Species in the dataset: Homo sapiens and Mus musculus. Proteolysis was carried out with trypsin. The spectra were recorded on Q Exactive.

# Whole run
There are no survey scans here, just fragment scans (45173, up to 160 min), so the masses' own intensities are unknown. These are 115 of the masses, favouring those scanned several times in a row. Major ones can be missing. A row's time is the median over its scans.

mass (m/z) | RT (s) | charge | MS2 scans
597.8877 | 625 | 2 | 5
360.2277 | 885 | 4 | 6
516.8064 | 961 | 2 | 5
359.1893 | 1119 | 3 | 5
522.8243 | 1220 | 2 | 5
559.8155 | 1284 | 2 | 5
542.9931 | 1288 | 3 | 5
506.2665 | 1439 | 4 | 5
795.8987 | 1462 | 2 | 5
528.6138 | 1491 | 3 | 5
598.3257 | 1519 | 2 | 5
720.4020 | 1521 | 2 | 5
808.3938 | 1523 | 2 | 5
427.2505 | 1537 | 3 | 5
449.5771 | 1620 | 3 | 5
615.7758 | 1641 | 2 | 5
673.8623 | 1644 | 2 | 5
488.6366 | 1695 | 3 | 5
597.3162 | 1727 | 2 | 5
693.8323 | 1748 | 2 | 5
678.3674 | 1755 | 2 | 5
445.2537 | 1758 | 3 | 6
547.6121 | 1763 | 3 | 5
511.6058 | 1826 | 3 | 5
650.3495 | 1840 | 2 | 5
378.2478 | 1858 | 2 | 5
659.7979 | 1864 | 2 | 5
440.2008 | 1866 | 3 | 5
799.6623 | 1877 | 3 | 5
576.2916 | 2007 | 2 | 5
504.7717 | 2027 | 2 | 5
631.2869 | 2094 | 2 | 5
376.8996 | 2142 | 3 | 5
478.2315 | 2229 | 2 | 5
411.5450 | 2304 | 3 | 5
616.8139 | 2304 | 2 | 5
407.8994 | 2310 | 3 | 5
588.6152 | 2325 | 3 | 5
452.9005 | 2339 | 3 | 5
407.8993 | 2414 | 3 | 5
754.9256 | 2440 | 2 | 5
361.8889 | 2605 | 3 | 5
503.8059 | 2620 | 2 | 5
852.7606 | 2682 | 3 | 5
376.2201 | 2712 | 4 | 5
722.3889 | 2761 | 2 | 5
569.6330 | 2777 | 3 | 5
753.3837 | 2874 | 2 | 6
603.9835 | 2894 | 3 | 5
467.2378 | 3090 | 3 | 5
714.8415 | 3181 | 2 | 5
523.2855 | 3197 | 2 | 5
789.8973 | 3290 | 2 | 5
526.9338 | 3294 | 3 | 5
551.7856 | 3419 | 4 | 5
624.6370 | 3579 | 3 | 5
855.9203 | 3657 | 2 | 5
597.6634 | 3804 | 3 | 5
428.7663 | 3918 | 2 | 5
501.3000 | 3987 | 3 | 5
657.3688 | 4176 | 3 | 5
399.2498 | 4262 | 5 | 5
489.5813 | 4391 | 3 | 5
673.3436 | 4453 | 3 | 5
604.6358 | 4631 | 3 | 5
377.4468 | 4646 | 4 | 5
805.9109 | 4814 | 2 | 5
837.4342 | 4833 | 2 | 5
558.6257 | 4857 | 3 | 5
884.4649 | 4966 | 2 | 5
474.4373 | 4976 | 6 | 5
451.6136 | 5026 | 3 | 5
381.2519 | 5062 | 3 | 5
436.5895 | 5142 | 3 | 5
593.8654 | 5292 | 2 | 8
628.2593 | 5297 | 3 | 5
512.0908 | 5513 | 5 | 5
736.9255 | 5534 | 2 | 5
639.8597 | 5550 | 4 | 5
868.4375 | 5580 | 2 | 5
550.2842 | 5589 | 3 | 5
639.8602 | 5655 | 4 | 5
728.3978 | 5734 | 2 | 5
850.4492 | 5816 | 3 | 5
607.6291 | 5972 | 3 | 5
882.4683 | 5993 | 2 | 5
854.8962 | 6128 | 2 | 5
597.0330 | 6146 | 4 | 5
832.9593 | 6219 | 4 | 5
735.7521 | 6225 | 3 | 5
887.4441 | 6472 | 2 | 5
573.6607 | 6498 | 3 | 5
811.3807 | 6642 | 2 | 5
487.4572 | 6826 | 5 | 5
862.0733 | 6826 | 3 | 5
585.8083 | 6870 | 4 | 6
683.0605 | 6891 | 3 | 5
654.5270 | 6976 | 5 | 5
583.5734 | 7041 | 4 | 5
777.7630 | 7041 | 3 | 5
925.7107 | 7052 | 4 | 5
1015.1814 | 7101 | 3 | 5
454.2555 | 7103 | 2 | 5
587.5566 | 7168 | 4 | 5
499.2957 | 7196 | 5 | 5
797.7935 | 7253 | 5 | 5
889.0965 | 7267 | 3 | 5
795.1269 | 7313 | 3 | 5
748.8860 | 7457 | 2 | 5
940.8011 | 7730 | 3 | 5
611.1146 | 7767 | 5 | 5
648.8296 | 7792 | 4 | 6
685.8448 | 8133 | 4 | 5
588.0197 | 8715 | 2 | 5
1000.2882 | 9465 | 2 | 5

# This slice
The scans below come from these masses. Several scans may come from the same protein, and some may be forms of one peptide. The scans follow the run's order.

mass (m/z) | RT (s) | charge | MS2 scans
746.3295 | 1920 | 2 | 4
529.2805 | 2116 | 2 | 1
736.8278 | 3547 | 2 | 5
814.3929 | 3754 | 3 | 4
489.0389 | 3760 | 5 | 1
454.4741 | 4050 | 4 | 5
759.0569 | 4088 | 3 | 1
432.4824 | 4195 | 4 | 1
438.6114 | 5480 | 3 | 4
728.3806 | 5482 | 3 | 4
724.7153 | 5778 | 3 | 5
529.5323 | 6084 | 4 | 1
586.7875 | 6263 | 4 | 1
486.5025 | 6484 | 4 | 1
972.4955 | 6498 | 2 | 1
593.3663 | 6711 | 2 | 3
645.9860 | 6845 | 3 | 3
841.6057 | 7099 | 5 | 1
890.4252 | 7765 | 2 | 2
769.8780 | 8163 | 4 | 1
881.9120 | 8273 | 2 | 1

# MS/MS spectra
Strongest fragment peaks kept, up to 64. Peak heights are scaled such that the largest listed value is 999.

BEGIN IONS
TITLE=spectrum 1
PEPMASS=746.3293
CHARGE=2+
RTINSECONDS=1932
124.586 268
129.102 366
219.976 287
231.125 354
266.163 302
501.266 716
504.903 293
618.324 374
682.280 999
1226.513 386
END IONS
Candidate: KHC[Carbamidomethyl]DDSFTPQEK [90%]
Assigned peaks:
y1-H2O: 129.10
b2: 266.16
y4: 501.27
y11^2: 682.28
y10: 1226.51

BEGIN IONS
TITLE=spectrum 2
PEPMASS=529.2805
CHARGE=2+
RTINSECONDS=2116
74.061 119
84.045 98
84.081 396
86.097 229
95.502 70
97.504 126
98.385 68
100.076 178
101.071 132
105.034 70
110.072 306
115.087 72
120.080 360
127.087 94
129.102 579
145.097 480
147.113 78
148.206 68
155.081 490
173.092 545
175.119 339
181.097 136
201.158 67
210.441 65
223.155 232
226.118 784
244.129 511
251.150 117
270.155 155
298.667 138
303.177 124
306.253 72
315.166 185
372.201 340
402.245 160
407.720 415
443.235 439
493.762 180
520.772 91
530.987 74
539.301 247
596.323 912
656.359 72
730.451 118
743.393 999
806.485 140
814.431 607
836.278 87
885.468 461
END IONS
Candidate: ATAAFGHVQR [99%]
Assigned peaks:
immonium T: 74.06
immonium Q-NH3: 84.05
immonium Q: 101.07
immonium H: 110.07
immonium F: 120.08
a2: 145.10
b2-H2O: 155.08
b2: 173.09
y1: 175.12
b3-H2O: 226.12
b3: 244.13
y5^2: 298.67
y2: 303.18
b4: 315.17
y6^2: 372.20
y3: 402.25
y7^2: 407.72
y8^2: 443.24
y9^2: 493.76
y4: 539.30
y5: 596.32
y6: 743.39
y7: 814.43
y8: 885.47

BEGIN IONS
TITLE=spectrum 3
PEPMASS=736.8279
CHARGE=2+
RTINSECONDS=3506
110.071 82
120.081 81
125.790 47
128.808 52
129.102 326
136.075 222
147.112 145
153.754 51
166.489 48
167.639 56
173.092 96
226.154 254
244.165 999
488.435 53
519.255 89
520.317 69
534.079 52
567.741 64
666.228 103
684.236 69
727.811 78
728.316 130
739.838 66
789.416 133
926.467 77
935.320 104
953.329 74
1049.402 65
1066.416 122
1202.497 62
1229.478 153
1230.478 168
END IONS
Candidate: EACDQHGPDLYPK [80%]; EACDQHGPDIYPK [20%]
Mass alone cannot separate the I and L versions.
Assigned peaks under the best match:
immonium H: 110.07
y1-H2O: 129.10
immonium Y: 136.08
y1: 147.11
a2: 173.09
y2-H2O: 226.15
y2: 244.17
y9-NH3^2: 519.26
y4: 520.32
b6-H2O: 666.23
b6: 684.24
precursor-H2O^2: 727.81
precursor-NH3^2: 728.32
y7: 789.42
y8: 926.47
b9-H2O: 935.32
b9: 953.33
b10-NH3: 1049.40
b10: 1066.42
b11: 1229.48
b11 isotope: 1230.48

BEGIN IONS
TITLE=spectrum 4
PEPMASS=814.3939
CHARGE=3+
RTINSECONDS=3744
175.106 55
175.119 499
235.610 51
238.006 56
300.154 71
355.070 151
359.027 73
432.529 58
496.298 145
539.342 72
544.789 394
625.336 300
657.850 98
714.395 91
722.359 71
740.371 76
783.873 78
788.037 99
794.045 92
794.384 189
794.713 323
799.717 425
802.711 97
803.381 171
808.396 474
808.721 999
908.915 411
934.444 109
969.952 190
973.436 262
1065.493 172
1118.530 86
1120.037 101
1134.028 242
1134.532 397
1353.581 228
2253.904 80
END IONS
Candidate: TSGTRATSLGRPEEEEDELAHR [99%]
Assigned peaks:
y1: 175.12
y4: 496.30
b11^2: 544.79
y5: 625.34
b13^2: 657.85
b14^2: 722.36
y6: 740.37
y13^2: 783.87
precursor-H2O^3: 808.40
precursor-NH3^3: 808.72
b17^2: 908.92
y16^2: 934.44
y17^2: 969.95
b18^2: 973.44
b20^2: 1065.49
y20-NH3^2: 1118.53
b21^2: 1134.03
b21^2 isotope: 1134.53
y11: 1353.58

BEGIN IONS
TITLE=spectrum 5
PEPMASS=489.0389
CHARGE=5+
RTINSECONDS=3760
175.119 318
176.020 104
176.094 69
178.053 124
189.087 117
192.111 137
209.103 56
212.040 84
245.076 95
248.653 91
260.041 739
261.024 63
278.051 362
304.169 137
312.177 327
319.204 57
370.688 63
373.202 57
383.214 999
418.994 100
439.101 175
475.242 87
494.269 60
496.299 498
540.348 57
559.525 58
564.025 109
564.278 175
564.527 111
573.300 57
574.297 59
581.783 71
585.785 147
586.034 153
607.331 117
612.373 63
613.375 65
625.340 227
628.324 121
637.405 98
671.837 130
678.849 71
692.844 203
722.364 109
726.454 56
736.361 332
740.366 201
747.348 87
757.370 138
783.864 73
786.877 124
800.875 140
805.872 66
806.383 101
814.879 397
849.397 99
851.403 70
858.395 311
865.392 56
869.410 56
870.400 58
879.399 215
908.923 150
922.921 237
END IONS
Same neutral mass as scan 4, in a different charge state and at about the same time. Shared peaks include that scan's b14^2, b17^2, y1, y4, y5, y6 and y13^2.
Candidate: TSGTRATSLGRPEEEEDELAHR [99%]
Assigned peaks:
y1: 175.12
b2: 189.09
y3^2: 192.11
y4^2: 248.65
y5-H2O^2: 304.17
y2: 312.18
y6^2: 370.69
y3: 383.21
y4: 496.30
b6: 574.30
y5-H2O: 607.33
y5: 625.34
b14^2: 722.36
y6: 740.37
y13^2: 783.86
b15^2: 786.88
b16^2: 851.40
y7: 869.41
b17^2: 908.92

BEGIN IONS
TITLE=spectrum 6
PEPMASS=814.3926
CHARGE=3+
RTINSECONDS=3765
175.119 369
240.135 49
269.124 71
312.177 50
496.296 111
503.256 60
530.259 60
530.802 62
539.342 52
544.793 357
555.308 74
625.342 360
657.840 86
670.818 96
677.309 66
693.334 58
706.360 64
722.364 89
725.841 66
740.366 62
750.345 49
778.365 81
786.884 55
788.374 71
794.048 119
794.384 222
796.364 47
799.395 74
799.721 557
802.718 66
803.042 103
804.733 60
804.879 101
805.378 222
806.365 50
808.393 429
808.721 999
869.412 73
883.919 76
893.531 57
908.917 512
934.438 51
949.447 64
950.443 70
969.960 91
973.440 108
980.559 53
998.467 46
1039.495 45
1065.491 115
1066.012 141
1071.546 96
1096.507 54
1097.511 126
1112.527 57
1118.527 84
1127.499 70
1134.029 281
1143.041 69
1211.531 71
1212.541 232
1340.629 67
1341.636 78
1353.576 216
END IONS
The same neutral mass as scan 5, at another charge and at about the same time. The peaks in common include scan 5's b15^2, b17^2, y1, y2, y4, y5, y6 and y7.
Candidate: TSGTRATSLGRPEEEEDELAHR [99%]
Assigned peaks:
y1: 175.12
y2: 312.18
y4: 496.30
b5: 503.26
b11^2: 544.79
y5: 625.34
b13^2: 657.84
b14^2: 722.36
y6: 740.37
b15-NH3^2: 778.37
b15^2: 786.88
precursor-H2O^3: 808.39
precursor-NH3^3: 808.72
y7: 869.41
y15^2: 883.92
b17^2: 908.92
y16^2: 934.44
y17^2: 969.96
b18^2: 973.44
y18-NH3^2: 1039.50
b20^2: 1065.49
b11-NH3: 1071.55
y20-NH3^2: 1118.53
y9: 1127.50
b21^2: 1134.03
y11: 1353.58

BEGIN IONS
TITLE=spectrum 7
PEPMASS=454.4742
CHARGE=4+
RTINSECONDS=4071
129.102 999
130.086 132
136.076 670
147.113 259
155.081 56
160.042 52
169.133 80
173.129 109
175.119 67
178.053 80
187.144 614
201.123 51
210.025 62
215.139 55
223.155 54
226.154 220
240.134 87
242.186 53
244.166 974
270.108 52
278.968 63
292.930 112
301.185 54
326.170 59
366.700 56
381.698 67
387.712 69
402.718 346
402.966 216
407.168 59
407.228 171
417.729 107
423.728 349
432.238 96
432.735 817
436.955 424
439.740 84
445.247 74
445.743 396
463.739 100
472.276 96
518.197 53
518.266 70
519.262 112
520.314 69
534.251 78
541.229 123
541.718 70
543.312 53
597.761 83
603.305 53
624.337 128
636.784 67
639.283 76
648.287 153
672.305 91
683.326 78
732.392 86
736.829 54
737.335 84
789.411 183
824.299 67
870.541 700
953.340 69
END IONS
Candidate: TLKEACDQHGPDLYPK [80%]; TLKEACDQHGPDIYPK [20%]
Mass alone cannot separate the I and L versions.
Assigned peaks under the best match:
y1-H2O: 129.10
y1-NH3: 130.09
immonium Y: 136.08
y1: 147.11
a2: 187.14
b2: 215.14
y2-H2O: 226.15
y2: 244.17
internal GPD: 270.11
internal PDL: 326.17
y6^2: 366.70
internal HGPD: 407.17
y3: 407.23
y8^2: 463.74
b4: 472.28
y4: 520.31
y14^3: 534.25
b5: 543.31
y11^2: 636.78
b12-H2O^2: 639.28
b12^2: 648.29
y12^2: 672.31
y6: 732.39
y13^2: 736.83
y13^2 isotope: 737.34
y7: 789.41

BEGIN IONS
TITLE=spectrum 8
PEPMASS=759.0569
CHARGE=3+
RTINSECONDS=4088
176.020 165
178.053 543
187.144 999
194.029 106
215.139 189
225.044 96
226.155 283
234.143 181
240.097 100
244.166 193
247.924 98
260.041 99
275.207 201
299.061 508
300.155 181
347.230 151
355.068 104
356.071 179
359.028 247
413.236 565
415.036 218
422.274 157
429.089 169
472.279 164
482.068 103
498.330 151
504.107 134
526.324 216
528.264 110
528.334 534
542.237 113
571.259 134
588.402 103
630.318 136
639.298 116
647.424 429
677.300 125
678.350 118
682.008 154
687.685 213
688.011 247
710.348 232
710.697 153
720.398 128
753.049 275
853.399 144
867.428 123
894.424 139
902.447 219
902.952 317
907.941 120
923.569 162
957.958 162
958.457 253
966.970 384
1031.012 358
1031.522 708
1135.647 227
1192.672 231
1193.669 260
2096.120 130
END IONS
Candidate: TLKEAC[Carbamidomethyl]DQHGPDLYPKFKK [75%]; TLKEAC[Carbamidomethyl]DQHGPDIYPKFKK [25%]
Mass alone cannot separate the I and L versions.
Assigned peaks under the best match:
a2: 187.14
b2: 215.14
y2: 275.21
y3: 422.27
b4: 472.28
y5: 647.42
y12-H2O^2: 720.40
precursor-H2O^3: 753.05
y15^2: 902.45
y15^2 isotope: 902.95
y7: 923.57
y16-H2O^2: 957.96
y16-NH3^2: 958.46
y16^2: 966.97
y17^2: 1031.01
y17^2 isotope: 1031.52
y9: 1135.65
y10: 1192.67
y10 isotope: 1193.67

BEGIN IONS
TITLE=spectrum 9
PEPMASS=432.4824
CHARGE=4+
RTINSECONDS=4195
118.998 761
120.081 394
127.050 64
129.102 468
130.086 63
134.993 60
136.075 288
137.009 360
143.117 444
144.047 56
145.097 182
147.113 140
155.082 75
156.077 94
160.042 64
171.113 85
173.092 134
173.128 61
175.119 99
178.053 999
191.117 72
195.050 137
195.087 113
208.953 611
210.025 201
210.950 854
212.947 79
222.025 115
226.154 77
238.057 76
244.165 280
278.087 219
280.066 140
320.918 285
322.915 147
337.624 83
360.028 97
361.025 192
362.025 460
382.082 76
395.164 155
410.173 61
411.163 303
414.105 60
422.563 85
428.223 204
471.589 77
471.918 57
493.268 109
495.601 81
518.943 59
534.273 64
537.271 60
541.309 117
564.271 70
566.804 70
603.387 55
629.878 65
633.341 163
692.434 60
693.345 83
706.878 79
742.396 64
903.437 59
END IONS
Relative to scan 2, this peptide measures about 669.35 Da heavier. Recurring here: that scan's b2. Moved by the same mass, divided by the ion's charge: that scan's y5^2 to 633.34 (y11^2 here), y6^2 to 706.88 (y12^2 here), y7^2 to 742.40 (y13^2 here).
Candidate: ATAAFGHVQRAEMLPK [90%]
Assigned peaks:
immonium F: 120.08
y1-H2O: 129.10
y1-NH3: 130.09
a2: 145.10
y1: 147.11
b2-H2O: 155.08
b2: 173.09
y2-H2O: 226.15
y2: 244.17
y11^3: 422.56
precursor-NH3^4: 428.22
y12^3: 471.59
y14^3: 518.94
y11^2: 633.34
y12^2: 706.88
y13^2: 742.40

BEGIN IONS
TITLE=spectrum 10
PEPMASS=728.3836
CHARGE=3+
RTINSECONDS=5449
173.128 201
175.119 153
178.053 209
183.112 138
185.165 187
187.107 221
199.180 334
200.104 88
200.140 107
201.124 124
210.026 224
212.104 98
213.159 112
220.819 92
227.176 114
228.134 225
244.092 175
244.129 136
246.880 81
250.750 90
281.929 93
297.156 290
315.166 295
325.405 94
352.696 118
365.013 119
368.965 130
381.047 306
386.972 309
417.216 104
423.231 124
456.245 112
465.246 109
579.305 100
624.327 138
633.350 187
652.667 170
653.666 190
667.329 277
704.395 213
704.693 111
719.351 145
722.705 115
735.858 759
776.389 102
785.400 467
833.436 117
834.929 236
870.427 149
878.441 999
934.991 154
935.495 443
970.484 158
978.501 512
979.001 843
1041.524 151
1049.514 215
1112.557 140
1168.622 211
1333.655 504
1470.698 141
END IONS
Candidate: AGVSISVVHGNLSEEAAKQMR [90%]
Assigned peaks:
internal SI-CO: 173.13
y1: 175.12
internal SI-H2O: 183.11
internal VS: 187.11
a3: 200.14
internal SI: 201.12
b3: 228.13
internal GVS: 244.13
b4-H2O: 297.16
b4: 315.17
y6^2: 352.70
y7^2: 417.22
y5: 633.35
y18^3: 652.67
y12^2: 667.33
y6: 704.40
precursor-NH3^3: 722.71
y13^2: 735.86
y14-H2O^2: 776.39
y14^2: 785.40
y7: 833.44
y15^2: 834.93
y16^2: 878.44
y17^2: 934.99
y18^2: 978.50
y18^2 isotope: 979.00
y9: 1049.51
y12: 1333.66
y13: 1470.70

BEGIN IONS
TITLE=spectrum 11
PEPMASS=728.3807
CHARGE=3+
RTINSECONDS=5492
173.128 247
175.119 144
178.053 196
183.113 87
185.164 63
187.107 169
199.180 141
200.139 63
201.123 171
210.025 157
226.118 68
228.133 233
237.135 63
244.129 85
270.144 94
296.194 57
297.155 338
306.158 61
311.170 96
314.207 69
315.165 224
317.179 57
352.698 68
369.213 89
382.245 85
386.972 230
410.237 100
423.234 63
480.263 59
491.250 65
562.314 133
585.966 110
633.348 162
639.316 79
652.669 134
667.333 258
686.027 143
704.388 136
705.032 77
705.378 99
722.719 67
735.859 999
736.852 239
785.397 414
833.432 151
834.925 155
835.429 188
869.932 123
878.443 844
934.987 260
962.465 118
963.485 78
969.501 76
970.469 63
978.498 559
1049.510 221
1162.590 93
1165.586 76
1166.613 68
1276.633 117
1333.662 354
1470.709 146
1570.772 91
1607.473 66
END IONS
Same precursor as scan 10. Shared peaks include scan 10's y13, y13^2, y14^2, y15^2, y16^2, y17^2, y18^2 and y18^3.
Candidate: AGVSISVVHGNLSEEAAKQMR [99%]
Assigned peaks:
internal SI-CO: 173.13
y1: 175.12
internal SI-H2O: 183.11
internal VS: 187.11
a3: 200.14
internal SI: 201.12
internal GVS-H2O: 226.12
b3: 228.13
internal VH: 237.14
internal GVS: 244.13
b4-H2O: 297.16
y2: 306.16
b4: 315.17
y5^2: 317.18
y6^2: 352.70
b5-H2O: 410.24
internal SVVH: 423.23
y4: 562.31
y5: 633.35
y18^3: 652.67
y12^2: 667.33
y6: 704.39
y13^2: 735.86
y14^2: 785.40
y7: 833.43
y15^2: 834.93
y15^2 isotope: 835.43
y16-NH3^2: 869.93
y16^2: 878.44
y17^2: 934.99
y8: 962.47
y18-H2O^2: 969.50
y18^2: 978.50
y9: 1049.51
y10: 1162.59
y11: 1276.63
y12: 1333.66
y13: 1470.71

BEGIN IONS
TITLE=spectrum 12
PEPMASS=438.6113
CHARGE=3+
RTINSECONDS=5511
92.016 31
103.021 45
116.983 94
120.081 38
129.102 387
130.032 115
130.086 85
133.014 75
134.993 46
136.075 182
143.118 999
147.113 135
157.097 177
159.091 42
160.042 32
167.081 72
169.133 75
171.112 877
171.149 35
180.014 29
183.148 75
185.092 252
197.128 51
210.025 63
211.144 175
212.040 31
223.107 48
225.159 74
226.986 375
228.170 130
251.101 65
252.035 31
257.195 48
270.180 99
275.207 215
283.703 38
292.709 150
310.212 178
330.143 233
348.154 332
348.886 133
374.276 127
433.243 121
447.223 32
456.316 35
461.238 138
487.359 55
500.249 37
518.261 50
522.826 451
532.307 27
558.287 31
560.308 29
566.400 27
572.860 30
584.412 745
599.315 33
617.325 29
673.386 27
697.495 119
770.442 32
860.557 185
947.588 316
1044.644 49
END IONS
Candidate: AVVPSYIPLVKK [99%]
Assigned peaks:
y1-H2O: 129.10
y1-NH3: 130.09
immonium Y: 136.08
a2: 143.12
y1: 147.11
internal PS-CO: 157.10
internal PS-H2O: 167.08
internal VP-CO: 169.13
b2: 171.11
internal IP-CO: 183.15
internal PS: 185.09
internal VP: 197.13
internal IP: 211.14
internal SY-CO: 223.11
internal VK: 228.17
internal SY: 251.10
y2-H2O: 257.20
b3: 270.18
y2: 275.21
y5^2: 292.71
internal PLV: 310.21
internal PSY-H2O: 330.14
internal PSY: 348.15
y9^3: 348.89
y3: 374.28
internal VPSY: 447.22
internal PSYI: 461.24
y4: 487.36
y9^2: 522.83
internal PSYIP: 558.29
y5: 584.41
b6-H2O: 599.32
b6: 617.33
y6: 697.50
y7: 860.56
y8: 947.59
y9: 1044.64

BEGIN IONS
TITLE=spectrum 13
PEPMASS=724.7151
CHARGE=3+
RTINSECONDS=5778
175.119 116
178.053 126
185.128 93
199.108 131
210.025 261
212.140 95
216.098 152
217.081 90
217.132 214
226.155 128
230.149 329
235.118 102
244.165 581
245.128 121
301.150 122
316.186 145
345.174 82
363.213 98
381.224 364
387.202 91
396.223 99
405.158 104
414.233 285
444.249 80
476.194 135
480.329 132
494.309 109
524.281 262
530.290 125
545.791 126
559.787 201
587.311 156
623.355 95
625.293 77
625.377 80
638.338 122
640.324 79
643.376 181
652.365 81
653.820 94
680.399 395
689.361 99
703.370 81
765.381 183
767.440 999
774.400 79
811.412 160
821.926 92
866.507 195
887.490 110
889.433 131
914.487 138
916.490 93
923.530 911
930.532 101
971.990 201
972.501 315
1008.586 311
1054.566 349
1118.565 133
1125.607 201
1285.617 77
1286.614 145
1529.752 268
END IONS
Candidate: TKDGKLPFC[Carbamidomethyl]AMGVSSVIHPK [99%]
Assigned peaks:
b2-H2O: 212.14
internal PF-CO: 217.13
y2-H2O: 226.16
b2: 230.15
internal HP: 235.12
y2: 244.17
internal PF: 245.13
internal KDG: 301.15
b3: 345.17
y3-H2O: 363.21
y3: 381.22
internal PFC[Carbamidomethyl]: 405.16
internal DGKL: 414.23
b8^2: 444.25
internal PFC[Carbamidomethyl]A: 476.19
y4: 494.31
b5: 530.29
b10^2: 559.79
b6-H2O: 625.38
b6: 643.38
b12^2: 653.82
y6: 680.40
y14^2: 765.38
y7: 767.44
y15^2: 821.93
y8: 866.51
b8: 887.49
y17^2: 914.49
y9: 923.53
y18^2: 971.99
y10: 1054.57
b10: 1118.57
y11: 1125.61
y12: 1285.62
y14: 1529.75

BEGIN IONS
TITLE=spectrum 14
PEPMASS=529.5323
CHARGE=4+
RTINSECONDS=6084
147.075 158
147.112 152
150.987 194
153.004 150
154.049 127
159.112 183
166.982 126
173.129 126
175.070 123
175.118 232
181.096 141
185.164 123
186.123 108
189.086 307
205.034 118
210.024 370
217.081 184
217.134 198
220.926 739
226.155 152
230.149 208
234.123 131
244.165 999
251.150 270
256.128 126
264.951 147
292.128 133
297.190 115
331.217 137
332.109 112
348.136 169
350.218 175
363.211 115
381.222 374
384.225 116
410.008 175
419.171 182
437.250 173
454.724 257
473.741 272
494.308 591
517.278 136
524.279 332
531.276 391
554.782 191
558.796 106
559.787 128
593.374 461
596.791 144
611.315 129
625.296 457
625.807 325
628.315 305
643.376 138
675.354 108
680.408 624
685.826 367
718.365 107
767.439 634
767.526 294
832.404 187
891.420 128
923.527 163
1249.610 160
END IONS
Compared with scan 13, this peptide measures about 57.02 Da lighter. The peaks in common include scan 13's b2, b6, y2, y3, y4, y6, y7 and y9. Shifted by that mass, divided by the ion's charge: scan 13's b10^2 to 531.28.
Candidate: TKDGKLPFCAMGVSSVIHPK [99%]
Assigned peaks:
y1: 147.11
y2-H2O: 226.16
b2: 230.15
y2: 244.17
y5^2: 297.19
internal PFC: 348.14
internal VIH: 350.22
y3-H2O: 363.21
y3: 381.22
y7^2: 384.23
internal PFCA: 419.17
internal SVIH: 437.25
y4: 494.31
b10^2: 531.28
y5: 593.37
b11^2: 596.79
b6: 643.38
y6: 680.41
y7: 767.44
y9: 923.53
b12: 1249.61

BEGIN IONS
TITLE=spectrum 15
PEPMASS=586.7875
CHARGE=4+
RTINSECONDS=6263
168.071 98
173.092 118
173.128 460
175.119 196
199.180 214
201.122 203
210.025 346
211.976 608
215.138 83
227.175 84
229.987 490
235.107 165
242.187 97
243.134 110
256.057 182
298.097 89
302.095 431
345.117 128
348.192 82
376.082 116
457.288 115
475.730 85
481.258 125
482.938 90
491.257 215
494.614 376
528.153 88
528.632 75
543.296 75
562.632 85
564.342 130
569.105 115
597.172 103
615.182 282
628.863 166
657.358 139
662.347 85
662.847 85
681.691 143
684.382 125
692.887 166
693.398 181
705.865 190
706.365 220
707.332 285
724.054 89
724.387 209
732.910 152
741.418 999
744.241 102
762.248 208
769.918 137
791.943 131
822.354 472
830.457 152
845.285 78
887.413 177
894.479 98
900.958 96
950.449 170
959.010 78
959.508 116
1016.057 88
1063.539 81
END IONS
Candidate: HC[Carbamidomethyl]DDSFTPQEKLWQQLRR [99%]
Assigned peaks:
y1: 175.12
b2: 298.10
y11^3: 494.61
b4: 528.15
y8^2: 564.34
b5-H2O: 597.17
b5: 615.18
y9^2: 628.86
y10-NH3^2: 684.38
y10^2: 692.89
y11-NH3^2: 732.91
y11^2: 741.42
b6-H2O: 744.24
b6: 762.25
y12^2: 791.94
b7-H2O: 845.29
Likely interfering peptide: TAKLQDFKSFLLKDSETSQR, charge 4, m/z 586.31; its peaks: b2 173.09, y4 491.26, b6 657.36, y6 707.33, y7 822.35, y8 950.45, y9 1063.54

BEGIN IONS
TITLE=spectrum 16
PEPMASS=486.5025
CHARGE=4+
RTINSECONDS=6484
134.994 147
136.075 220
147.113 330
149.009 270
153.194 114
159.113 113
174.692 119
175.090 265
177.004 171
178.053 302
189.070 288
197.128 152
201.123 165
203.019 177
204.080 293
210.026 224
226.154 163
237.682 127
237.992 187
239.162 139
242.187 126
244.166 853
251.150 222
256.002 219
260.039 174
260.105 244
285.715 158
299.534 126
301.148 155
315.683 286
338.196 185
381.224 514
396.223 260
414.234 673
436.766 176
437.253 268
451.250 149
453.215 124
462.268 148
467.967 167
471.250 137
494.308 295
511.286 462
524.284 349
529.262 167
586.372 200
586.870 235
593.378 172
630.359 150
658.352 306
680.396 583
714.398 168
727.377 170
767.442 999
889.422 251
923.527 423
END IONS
Relative to scan 14, the neutral mass is about 172.12 Da lighter. Recurring here: scan 14's y1, y2, y3, y4, y5, y7 and y9.
Candidate: DGKLPFC[Carbamidomethyl]AMGVSSVIHPK [99%]
Assigned peaks:
y1: 147.11
internal MG: 189.07
y2-H2O: 226.15
internal KL: 242.19
y2: 244.17
internal IH: 251.15
internal AMG: 260.11
b3: 301.15
y3: 381.22
b4-H2O: 396.22
b4: 414.23
internal SVIH: 437.25
y9^2: 462.27
y4: 494.31
b5: 511.29
y5: 593.38
a6: 630.36
b6: 658.35
y7: 767.44
b8: 889.42
y9: 923.53

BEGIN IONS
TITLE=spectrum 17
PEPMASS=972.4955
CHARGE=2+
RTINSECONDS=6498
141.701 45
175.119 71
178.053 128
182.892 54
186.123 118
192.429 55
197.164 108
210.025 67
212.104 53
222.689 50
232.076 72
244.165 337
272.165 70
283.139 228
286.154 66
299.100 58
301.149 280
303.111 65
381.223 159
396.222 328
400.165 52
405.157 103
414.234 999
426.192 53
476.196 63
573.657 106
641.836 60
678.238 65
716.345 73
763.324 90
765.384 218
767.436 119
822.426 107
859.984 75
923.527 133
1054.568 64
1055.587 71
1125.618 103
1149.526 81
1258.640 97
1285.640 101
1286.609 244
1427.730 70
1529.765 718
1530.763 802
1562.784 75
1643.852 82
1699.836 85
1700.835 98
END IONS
Candidate: DGKLPFC[Carbamidomethyl]AMGVSSVIHPK via the M+1 peak [99%]
Assigned peaks:
internal GK: 186.12
internal C[Carbamidomethyl]A: 232.08
y2: 244.17
b3-H2O: 283.14
b3: 301.15
y3: 381.22
b4-H2O: 396.22
internal PFC[Carbamidomethyl]: 405.16
b4: 414.23
internal PFC[Carbamidomethyl]A: 476.20
b14-H2O^2: 716.35
y14^2: 765.38
y7: 767.44
y9: 923.53
y10: 1054.57
y11: 1125.62
y12: 1285.64
y14: 1529.77
y14 isotope: 1530.76
b15: 1562.78
b16: 1699.84
b16 isotope: 1700.84

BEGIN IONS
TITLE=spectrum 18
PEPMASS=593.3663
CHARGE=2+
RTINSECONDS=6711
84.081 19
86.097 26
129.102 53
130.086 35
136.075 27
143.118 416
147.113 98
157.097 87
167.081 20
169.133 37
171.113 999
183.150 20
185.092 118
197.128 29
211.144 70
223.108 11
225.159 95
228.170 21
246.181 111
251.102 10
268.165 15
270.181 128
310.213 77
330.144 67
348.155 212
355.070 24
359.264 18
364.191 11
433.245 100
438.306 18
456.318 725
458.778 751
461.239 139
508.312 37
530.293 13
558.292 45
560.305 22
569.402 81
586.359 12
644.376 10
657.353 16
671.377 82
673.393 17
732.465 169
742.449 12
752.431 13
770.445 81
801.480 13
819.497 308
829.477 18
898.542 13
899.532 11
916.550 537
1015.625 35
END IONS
Relative to scan 12, the neutral mass is about 128.09 Da lighter. Recurring here: scan 12's b2, b3 and y1. Shifted by that mass: scan 12's y3 to 246.18 (y2 here), y4 to 359.26 (y3 here), y5 to 456.32 (y4 here), y6 to 569.40 (y5 here), y7 to 732.47 (y6 here).
Candidate: AVVPSYIPLVK [99%]
Assigned peaks:
immonium K-NH3: 84.08
immonium L/I: 86.10
y1-H2O: 129.10
y1-NH3: 130.09
immonium Y: 136.08
a2: 143.12
y1: 147.11
internal PS-CO: 157.10
internal PS-H2O: 167.08
internal VP-CO: 169.13
b2: 171.11
internal IP-CO: 183.15
internal PS: 185.09
internal VP: 197.13
internal IP: 211.14
internal SY-CO: 223.11
y2-H2O: 228.17
y2: 246.18
internal SY: 251.10
b3: 270.18
internal PLV: 310.21
internal PSY-H2O: 330.14
internal PSY: 348.16
y3: 359.26
y4-H2O: 438.31
y4: 456.32
y8^2: 458.78
internal PSYI: 461.24
y9^2: 508.31
internal PSYIP: 558.29
y5: 569.40
internal PSYIPL: 671.38
y6: 732.47
y7-H2O: 801.48
y7: 819.50
y8-H2O: 898.54
y8: 916.55
y9: 1015.63

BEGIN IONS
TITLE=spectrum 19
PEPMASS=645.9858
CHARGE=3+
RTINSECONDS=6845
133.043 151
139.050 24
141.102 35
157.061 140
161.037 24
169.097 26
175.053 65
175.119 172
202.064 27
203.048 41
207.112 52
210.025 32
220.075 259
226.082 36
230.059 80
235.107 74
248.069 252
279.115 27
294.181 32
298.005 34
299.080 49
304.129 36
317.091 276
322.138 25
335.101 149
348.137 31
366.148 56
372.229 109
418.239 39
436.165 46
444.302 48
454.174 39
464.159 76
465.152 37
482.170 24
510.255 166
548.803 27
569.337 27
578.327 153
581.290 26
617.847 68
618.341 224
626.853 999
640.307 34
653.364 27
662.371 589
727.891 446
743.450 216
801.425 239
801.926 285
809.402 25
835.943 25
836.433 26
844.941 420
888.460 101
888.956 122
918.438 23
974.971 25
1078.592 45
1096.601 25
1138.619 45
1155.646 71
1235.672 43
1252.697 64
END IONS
Candidate: C[Carbamidomethyl]SSFMAPPVTDLGELRR [99%]
Assigned peaks:
a1: 133.04
internal AP-CO: 141.10
internal AP: 169.10
y1: 175.12
internal SF-CO: 207.11
a2: 220.08
b2-H2O: 230.06
internal SF: 235.11
b2: 248.07
internal FM: 279.12
internal PPV: 294.18
internal SSF-H2O: 304.13
b3-H2O: 317.09
internal SSF: 322.14
b3: 335.10
internal SFM-H2O: 348.14
internal SFM: 366.15
y6^2: 372.23
y3: 444.30
a4: 454.17
b4-H2O: 464.16
b4: 482.17
internal PPVTD: 510.26
y10^2: 578.33
y11-H2O^2: 617.85
y11-NH3^2: 618.34
y11^2: 626.85
precursor-NH3^3: 640.31
y12-H2O^2: 653.36
y12^2: 662.37
y13^2: 727.89
y6: 743.45
y14^2: 801.43
y14^2 isotope: 801.93
y15-H2O^2: 835.94
y15-NH3^2: 836.43
y15^2: 844.94
y16^2: 888.46
y16^2 isotope: 888.96
y10-NH3: 1138.62
y10: 1155.65
y11-NH3: 1235.67
y11: 1252.70

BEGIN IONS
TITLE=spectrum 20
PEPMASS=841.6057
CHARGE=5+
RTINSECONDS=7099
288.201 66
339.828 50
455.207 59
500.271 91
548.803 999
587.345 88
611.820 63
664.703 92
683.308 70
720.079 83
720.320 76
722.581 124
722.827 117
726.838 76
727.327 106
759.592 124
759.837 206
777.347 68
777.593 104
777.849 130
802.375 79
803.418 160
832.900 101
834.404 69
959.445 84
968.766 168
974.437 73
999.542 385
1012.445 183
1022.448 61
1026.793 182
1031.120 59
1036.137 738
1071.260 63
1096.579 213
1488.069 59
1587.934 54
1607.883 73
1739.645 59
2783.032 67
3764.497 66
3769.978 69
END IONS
Candidate: TSGTRATSLGRPEEEEDELAHRC[Carbamidomethyl]SSFMAPPVTDLGELR via the M+2 peak [60%]; something else [40%]
Assigned peaks:
y2: 288.20
y9^2: 500.27
y10^2: 548.80
y5: 587.35
y7: 803.42
y22^3: 834.40
y17-H2O^2: 959.45
b26^3: 968.77
y9: 999.54
b27^3: 1012.45
b28^3: 1036.14
y10: 1096.58

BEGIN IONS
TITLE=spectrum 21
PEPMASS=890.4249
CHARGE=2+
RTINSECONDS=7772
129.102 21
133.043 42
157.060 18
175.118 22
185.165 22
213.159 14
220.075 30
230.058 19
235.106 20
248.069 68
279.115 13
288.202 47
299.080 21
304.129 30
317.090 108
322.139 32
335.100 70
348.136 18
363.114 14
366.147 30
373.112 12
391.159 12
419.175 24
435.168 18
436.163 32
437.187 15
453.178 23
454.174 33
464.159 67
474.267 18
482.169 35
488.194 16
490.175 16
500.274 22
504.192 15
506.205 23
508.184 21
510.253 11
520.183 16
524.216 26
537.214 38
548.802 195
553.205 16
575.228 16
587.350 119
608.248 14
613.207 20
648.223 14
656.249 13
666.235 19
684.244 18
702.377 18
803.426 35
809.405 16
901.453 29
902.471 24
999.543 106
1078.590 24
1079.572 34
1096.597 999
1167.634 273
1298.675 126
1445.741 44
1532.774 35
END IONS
Against scan 19, the neutral mass is about 156.10 Da lighter. Shared peaks include scan 19's b2, b3, b4 and y1. Moved by the same mass, divided by the ion's charge: that scan's y3 to 288.20 (y2 here), y6 to 587.35 (y5 here), y10 to 999.54 (y9 here), y10^2 to 500.27 (y9^2 here), y11 to 1096.60 (y10 here).
Candidate: C[Carbamidomethyl]SSFMAPPVTDLGELR [99%]
Assigned peaks:
a1: 133.04
y1: 175.12
a2: 220.08
b2-H2O: 230.06
internal SF: 235.11
b2: 248.07
internal FM: 279.12
y2: 288.20
internal SSF-H2O: 304.13
b3-H2O: 317.09
internal SSF: 322.14
b3: 335.10
internal SFM-H2O: 348.14
internal SFM: 366.15
internal SFMA: 437.19
internal SSFM: 453.18
a4: 454.17
b4-H2O: 464.16
y4: 474.27
b4: 482.17
y9^2: 500.27
internal PPVTD: 510.25
y10^2: 548.80
y5: 587.35
b5: 613.21
a6: 656.25
b6-H2O: 666.24
b6: 684.24
y6: 702.38
y7: 803.43
y9: 999.54
y10-H2O: 1078.59
y10-NH3: 1079.57
y10: 1096.60
y11: 1167.63
y12: 1298.68
y13: 1445.74
y14: 1532.77

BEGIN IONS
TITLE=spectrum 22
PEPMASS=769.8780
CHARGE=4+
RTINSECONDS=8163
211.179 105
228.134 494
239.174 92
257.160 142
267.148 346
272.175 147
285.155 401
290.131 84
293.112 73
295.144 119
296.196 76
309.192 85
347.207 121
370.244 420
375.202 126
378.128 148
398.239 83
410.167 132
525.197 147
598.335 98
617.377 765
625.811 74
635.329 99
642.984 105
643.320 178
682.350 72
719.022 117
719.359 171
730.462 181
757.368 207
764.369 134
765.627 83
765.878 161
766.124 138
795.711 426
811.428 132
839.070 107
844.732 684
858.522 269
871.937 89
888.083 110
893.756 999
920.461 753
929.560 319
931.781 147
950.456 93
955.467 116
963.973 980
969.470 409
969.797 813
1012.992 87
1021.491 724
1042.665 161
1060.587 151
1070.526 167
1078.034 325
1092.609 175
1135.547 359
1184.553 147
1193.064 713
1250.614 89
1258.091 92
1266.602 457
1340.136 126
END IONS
Candidate: GIGGIFFDDLDSPSKEEVFRFVQSC[Carbamidomethyl]AR [99%]
Assigned peaks:
b3: 228.13
a4: 257.16
b4-H2O: 267.15
b4: 285.16
internal FF: 295.14
a5: 370.24
internal FVQ: 375.20
internal FDD: 378.13
b5: 398.24
internal FFDD: 525.20
y10^2: 635.33
y16^3: 642.98
y16^3 isotope: 643.32
y18^3: 719.02
y18^3 isotope: 719.36
y19^3: 757.37
y12^2: 764.37
precursor-NH3^4: 765.63
precursor-NH3^4 isotope: 765.88
precursor-NH3^4 2nd isotope: 766.12
y20^3: 795.71
y21^3: 844.73
y14^2: 871.94
y22^3: 893.76
y15^2: 920.46
y24^3: 950.46
y16-NH3^2: 955.47
y16^2: 963.97
y25^3: 969.47
y25^3 isotope: 969.80
y17^2: 1021.49
y18^2: 1078.03
y19^2: 1135.55
y20-NH3^2: 1184.55
y20^2: 1193.06
y21-NH3^2: 1258.09
y21^2: 1266.60
y22^2: 1340.14
Likely interfering peptide: WIQGLQETNPTLAQIPVVFR, charge 3, m/z 770.76; its peaks: b5 598.34, y5 617.38, y6 730.46, y7 858.52, y8 929.56, b9 1070.53

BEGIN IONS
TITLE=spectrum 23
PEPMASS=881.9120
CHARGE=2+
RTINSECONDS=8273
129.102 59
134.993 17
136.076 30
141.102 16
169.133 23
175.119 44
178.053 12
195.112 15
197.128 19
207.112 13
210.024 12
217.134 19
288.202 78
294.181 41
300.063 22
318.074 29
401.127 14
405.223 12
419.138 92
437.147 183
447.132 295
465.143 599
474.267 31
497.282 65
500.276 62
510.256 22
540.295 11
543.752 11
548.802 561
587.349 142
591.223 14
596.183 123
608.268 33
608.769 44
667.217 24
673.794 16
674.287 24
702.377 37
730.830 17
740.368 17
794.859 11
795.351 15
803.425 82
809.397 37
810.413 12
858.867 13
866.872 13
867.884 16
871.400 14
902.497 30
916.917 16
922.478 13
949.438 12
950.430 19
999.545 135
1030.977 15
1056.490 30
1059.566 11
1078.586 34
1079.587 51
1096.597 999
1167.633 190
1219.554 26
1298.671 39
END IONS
Relative to scan 21, this peptide measures about 17.03 Da lighter. Shared peaks include that scan's y6, y7, y9, y9^2, y10, y10^2, y11 and y12. Shifted by that mass: that scan's b3 to 318.07, b4 to 465.14, b5 to 596.18, b6 to 667.22.
Candidate: C[Pyro-carbamidomethyl]SSFMAPPVTDLGELR [85%]; something else [15%]
Assigned peaks:
internal PV-CO: 169.13
y1: 175.12
internal PP: 195.11
internal PV: 197.13
y2: 288.20
internal PPV: 294.18
b3-H2O: 300.06
b3: 318.07
a4: 437.15
b4-H2O: 447.13
b4: 465.14
y4: 474.27
y9^2: 500.28
internal PPVTD: 510.26
y10^2: 548.80
y5: 587.35
b5: 596.18
b6: 667.22
y6: 702.38
y7: 803.43
y15^2: 810.41
y8: 902.50
y9: 999.55
y10-H2O: 1078.59
y10: 1096.60
y11: 1167.63
y12: 1298.67

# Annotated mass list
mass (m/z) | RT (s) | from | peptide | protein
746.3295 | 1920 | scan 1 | KHC[Carbamidomethyl]DDSFTPQEK | CPOX
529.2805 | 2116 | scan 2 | ATAAFGHVQR | CPOX
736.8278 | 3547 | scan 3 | EACDQHGPDLYPK (I or L uncertain) | CPOX
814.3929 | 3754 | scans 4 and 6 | TSGTRATSLGRPEEEEDELAHR | CPOX
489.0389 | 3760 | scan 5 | TSGTRATSLGRPEEEEDELAHR | CPOX
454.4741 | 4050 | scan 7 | TLKEACDQHGPDLYPK (I or L uncertain) | CPOX
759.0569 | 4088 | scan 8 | TLKEAC[Carbamidomethyl]DQHGPDLYPKFKK (I or L uncertain) | CPOX
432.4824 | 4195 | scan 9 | ATAAFGHVQRAEMLPK | CPOX
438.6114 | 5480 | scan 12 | AVVPSYIPLVKK | CPOX
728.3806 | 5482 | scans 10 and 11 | AGVSISVVHGNLSEEAAKQMR | CPOX
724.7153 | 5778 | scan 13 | TKDGKLPFC[Carbamidomethyl]AMGVSSVIHPK | CPOX
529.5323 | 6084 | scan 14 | TKDGKLPFCAMGVSSVIHPK | CPOX
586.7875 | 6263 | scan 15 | HC[Carbamidomethyl]DDSFTPQEKLWQQLRR | CPOX
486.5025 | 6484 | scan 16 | DGKLPFC[Carbamidomethyl]AMGVSSVIHPK | CPOX
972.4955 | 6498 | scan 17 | DGKLPFC[Carbamidomethyl]AMGVSSVIHPK via the M+1 peak | CPOX
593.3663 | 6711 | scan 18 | AVVPSYIPLVK | CPOX
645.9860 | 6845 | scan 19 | C[Carbamidomethyl]SSFMAPPVTDLGELRR | CPOX
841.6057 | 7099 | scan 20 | TSGTRATSLGRPEEEEDELAHRC[Carbamidomethyl]SSFMAPPVTDLGELR via the M+2 peak (uncertain) | CPOX, if the peptide is right
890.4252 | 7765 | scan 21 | C[Carbamidomethyl]SSFMAPPVTDLGELR | CPOX
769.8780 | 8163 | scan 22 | GIGGIFFDDLDSPSKEEVFRFVQSC[Carbamidomethyl]AR | CPOX
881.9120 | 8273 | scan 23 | C[Pyro-carbamidomethyl]SSFMAPPVTDLGELR | CPOX

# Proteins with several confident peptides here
- Scans 1, 2, 3, 4, 5, 6, 7, 8, 9, 10, 11, 12, 13, 14, 15, 16, 17, 18, 19, 21, 22 and 23: 16 peptides of Oxygen-dependent coproporphyrinogen-III oxidase, mitochondrial (CPOX, P36551). These scans cover residues 89-143, 203-223, 231-250, 299-317 and 333-389 of its 454 residues. Scan 20 may belong here too.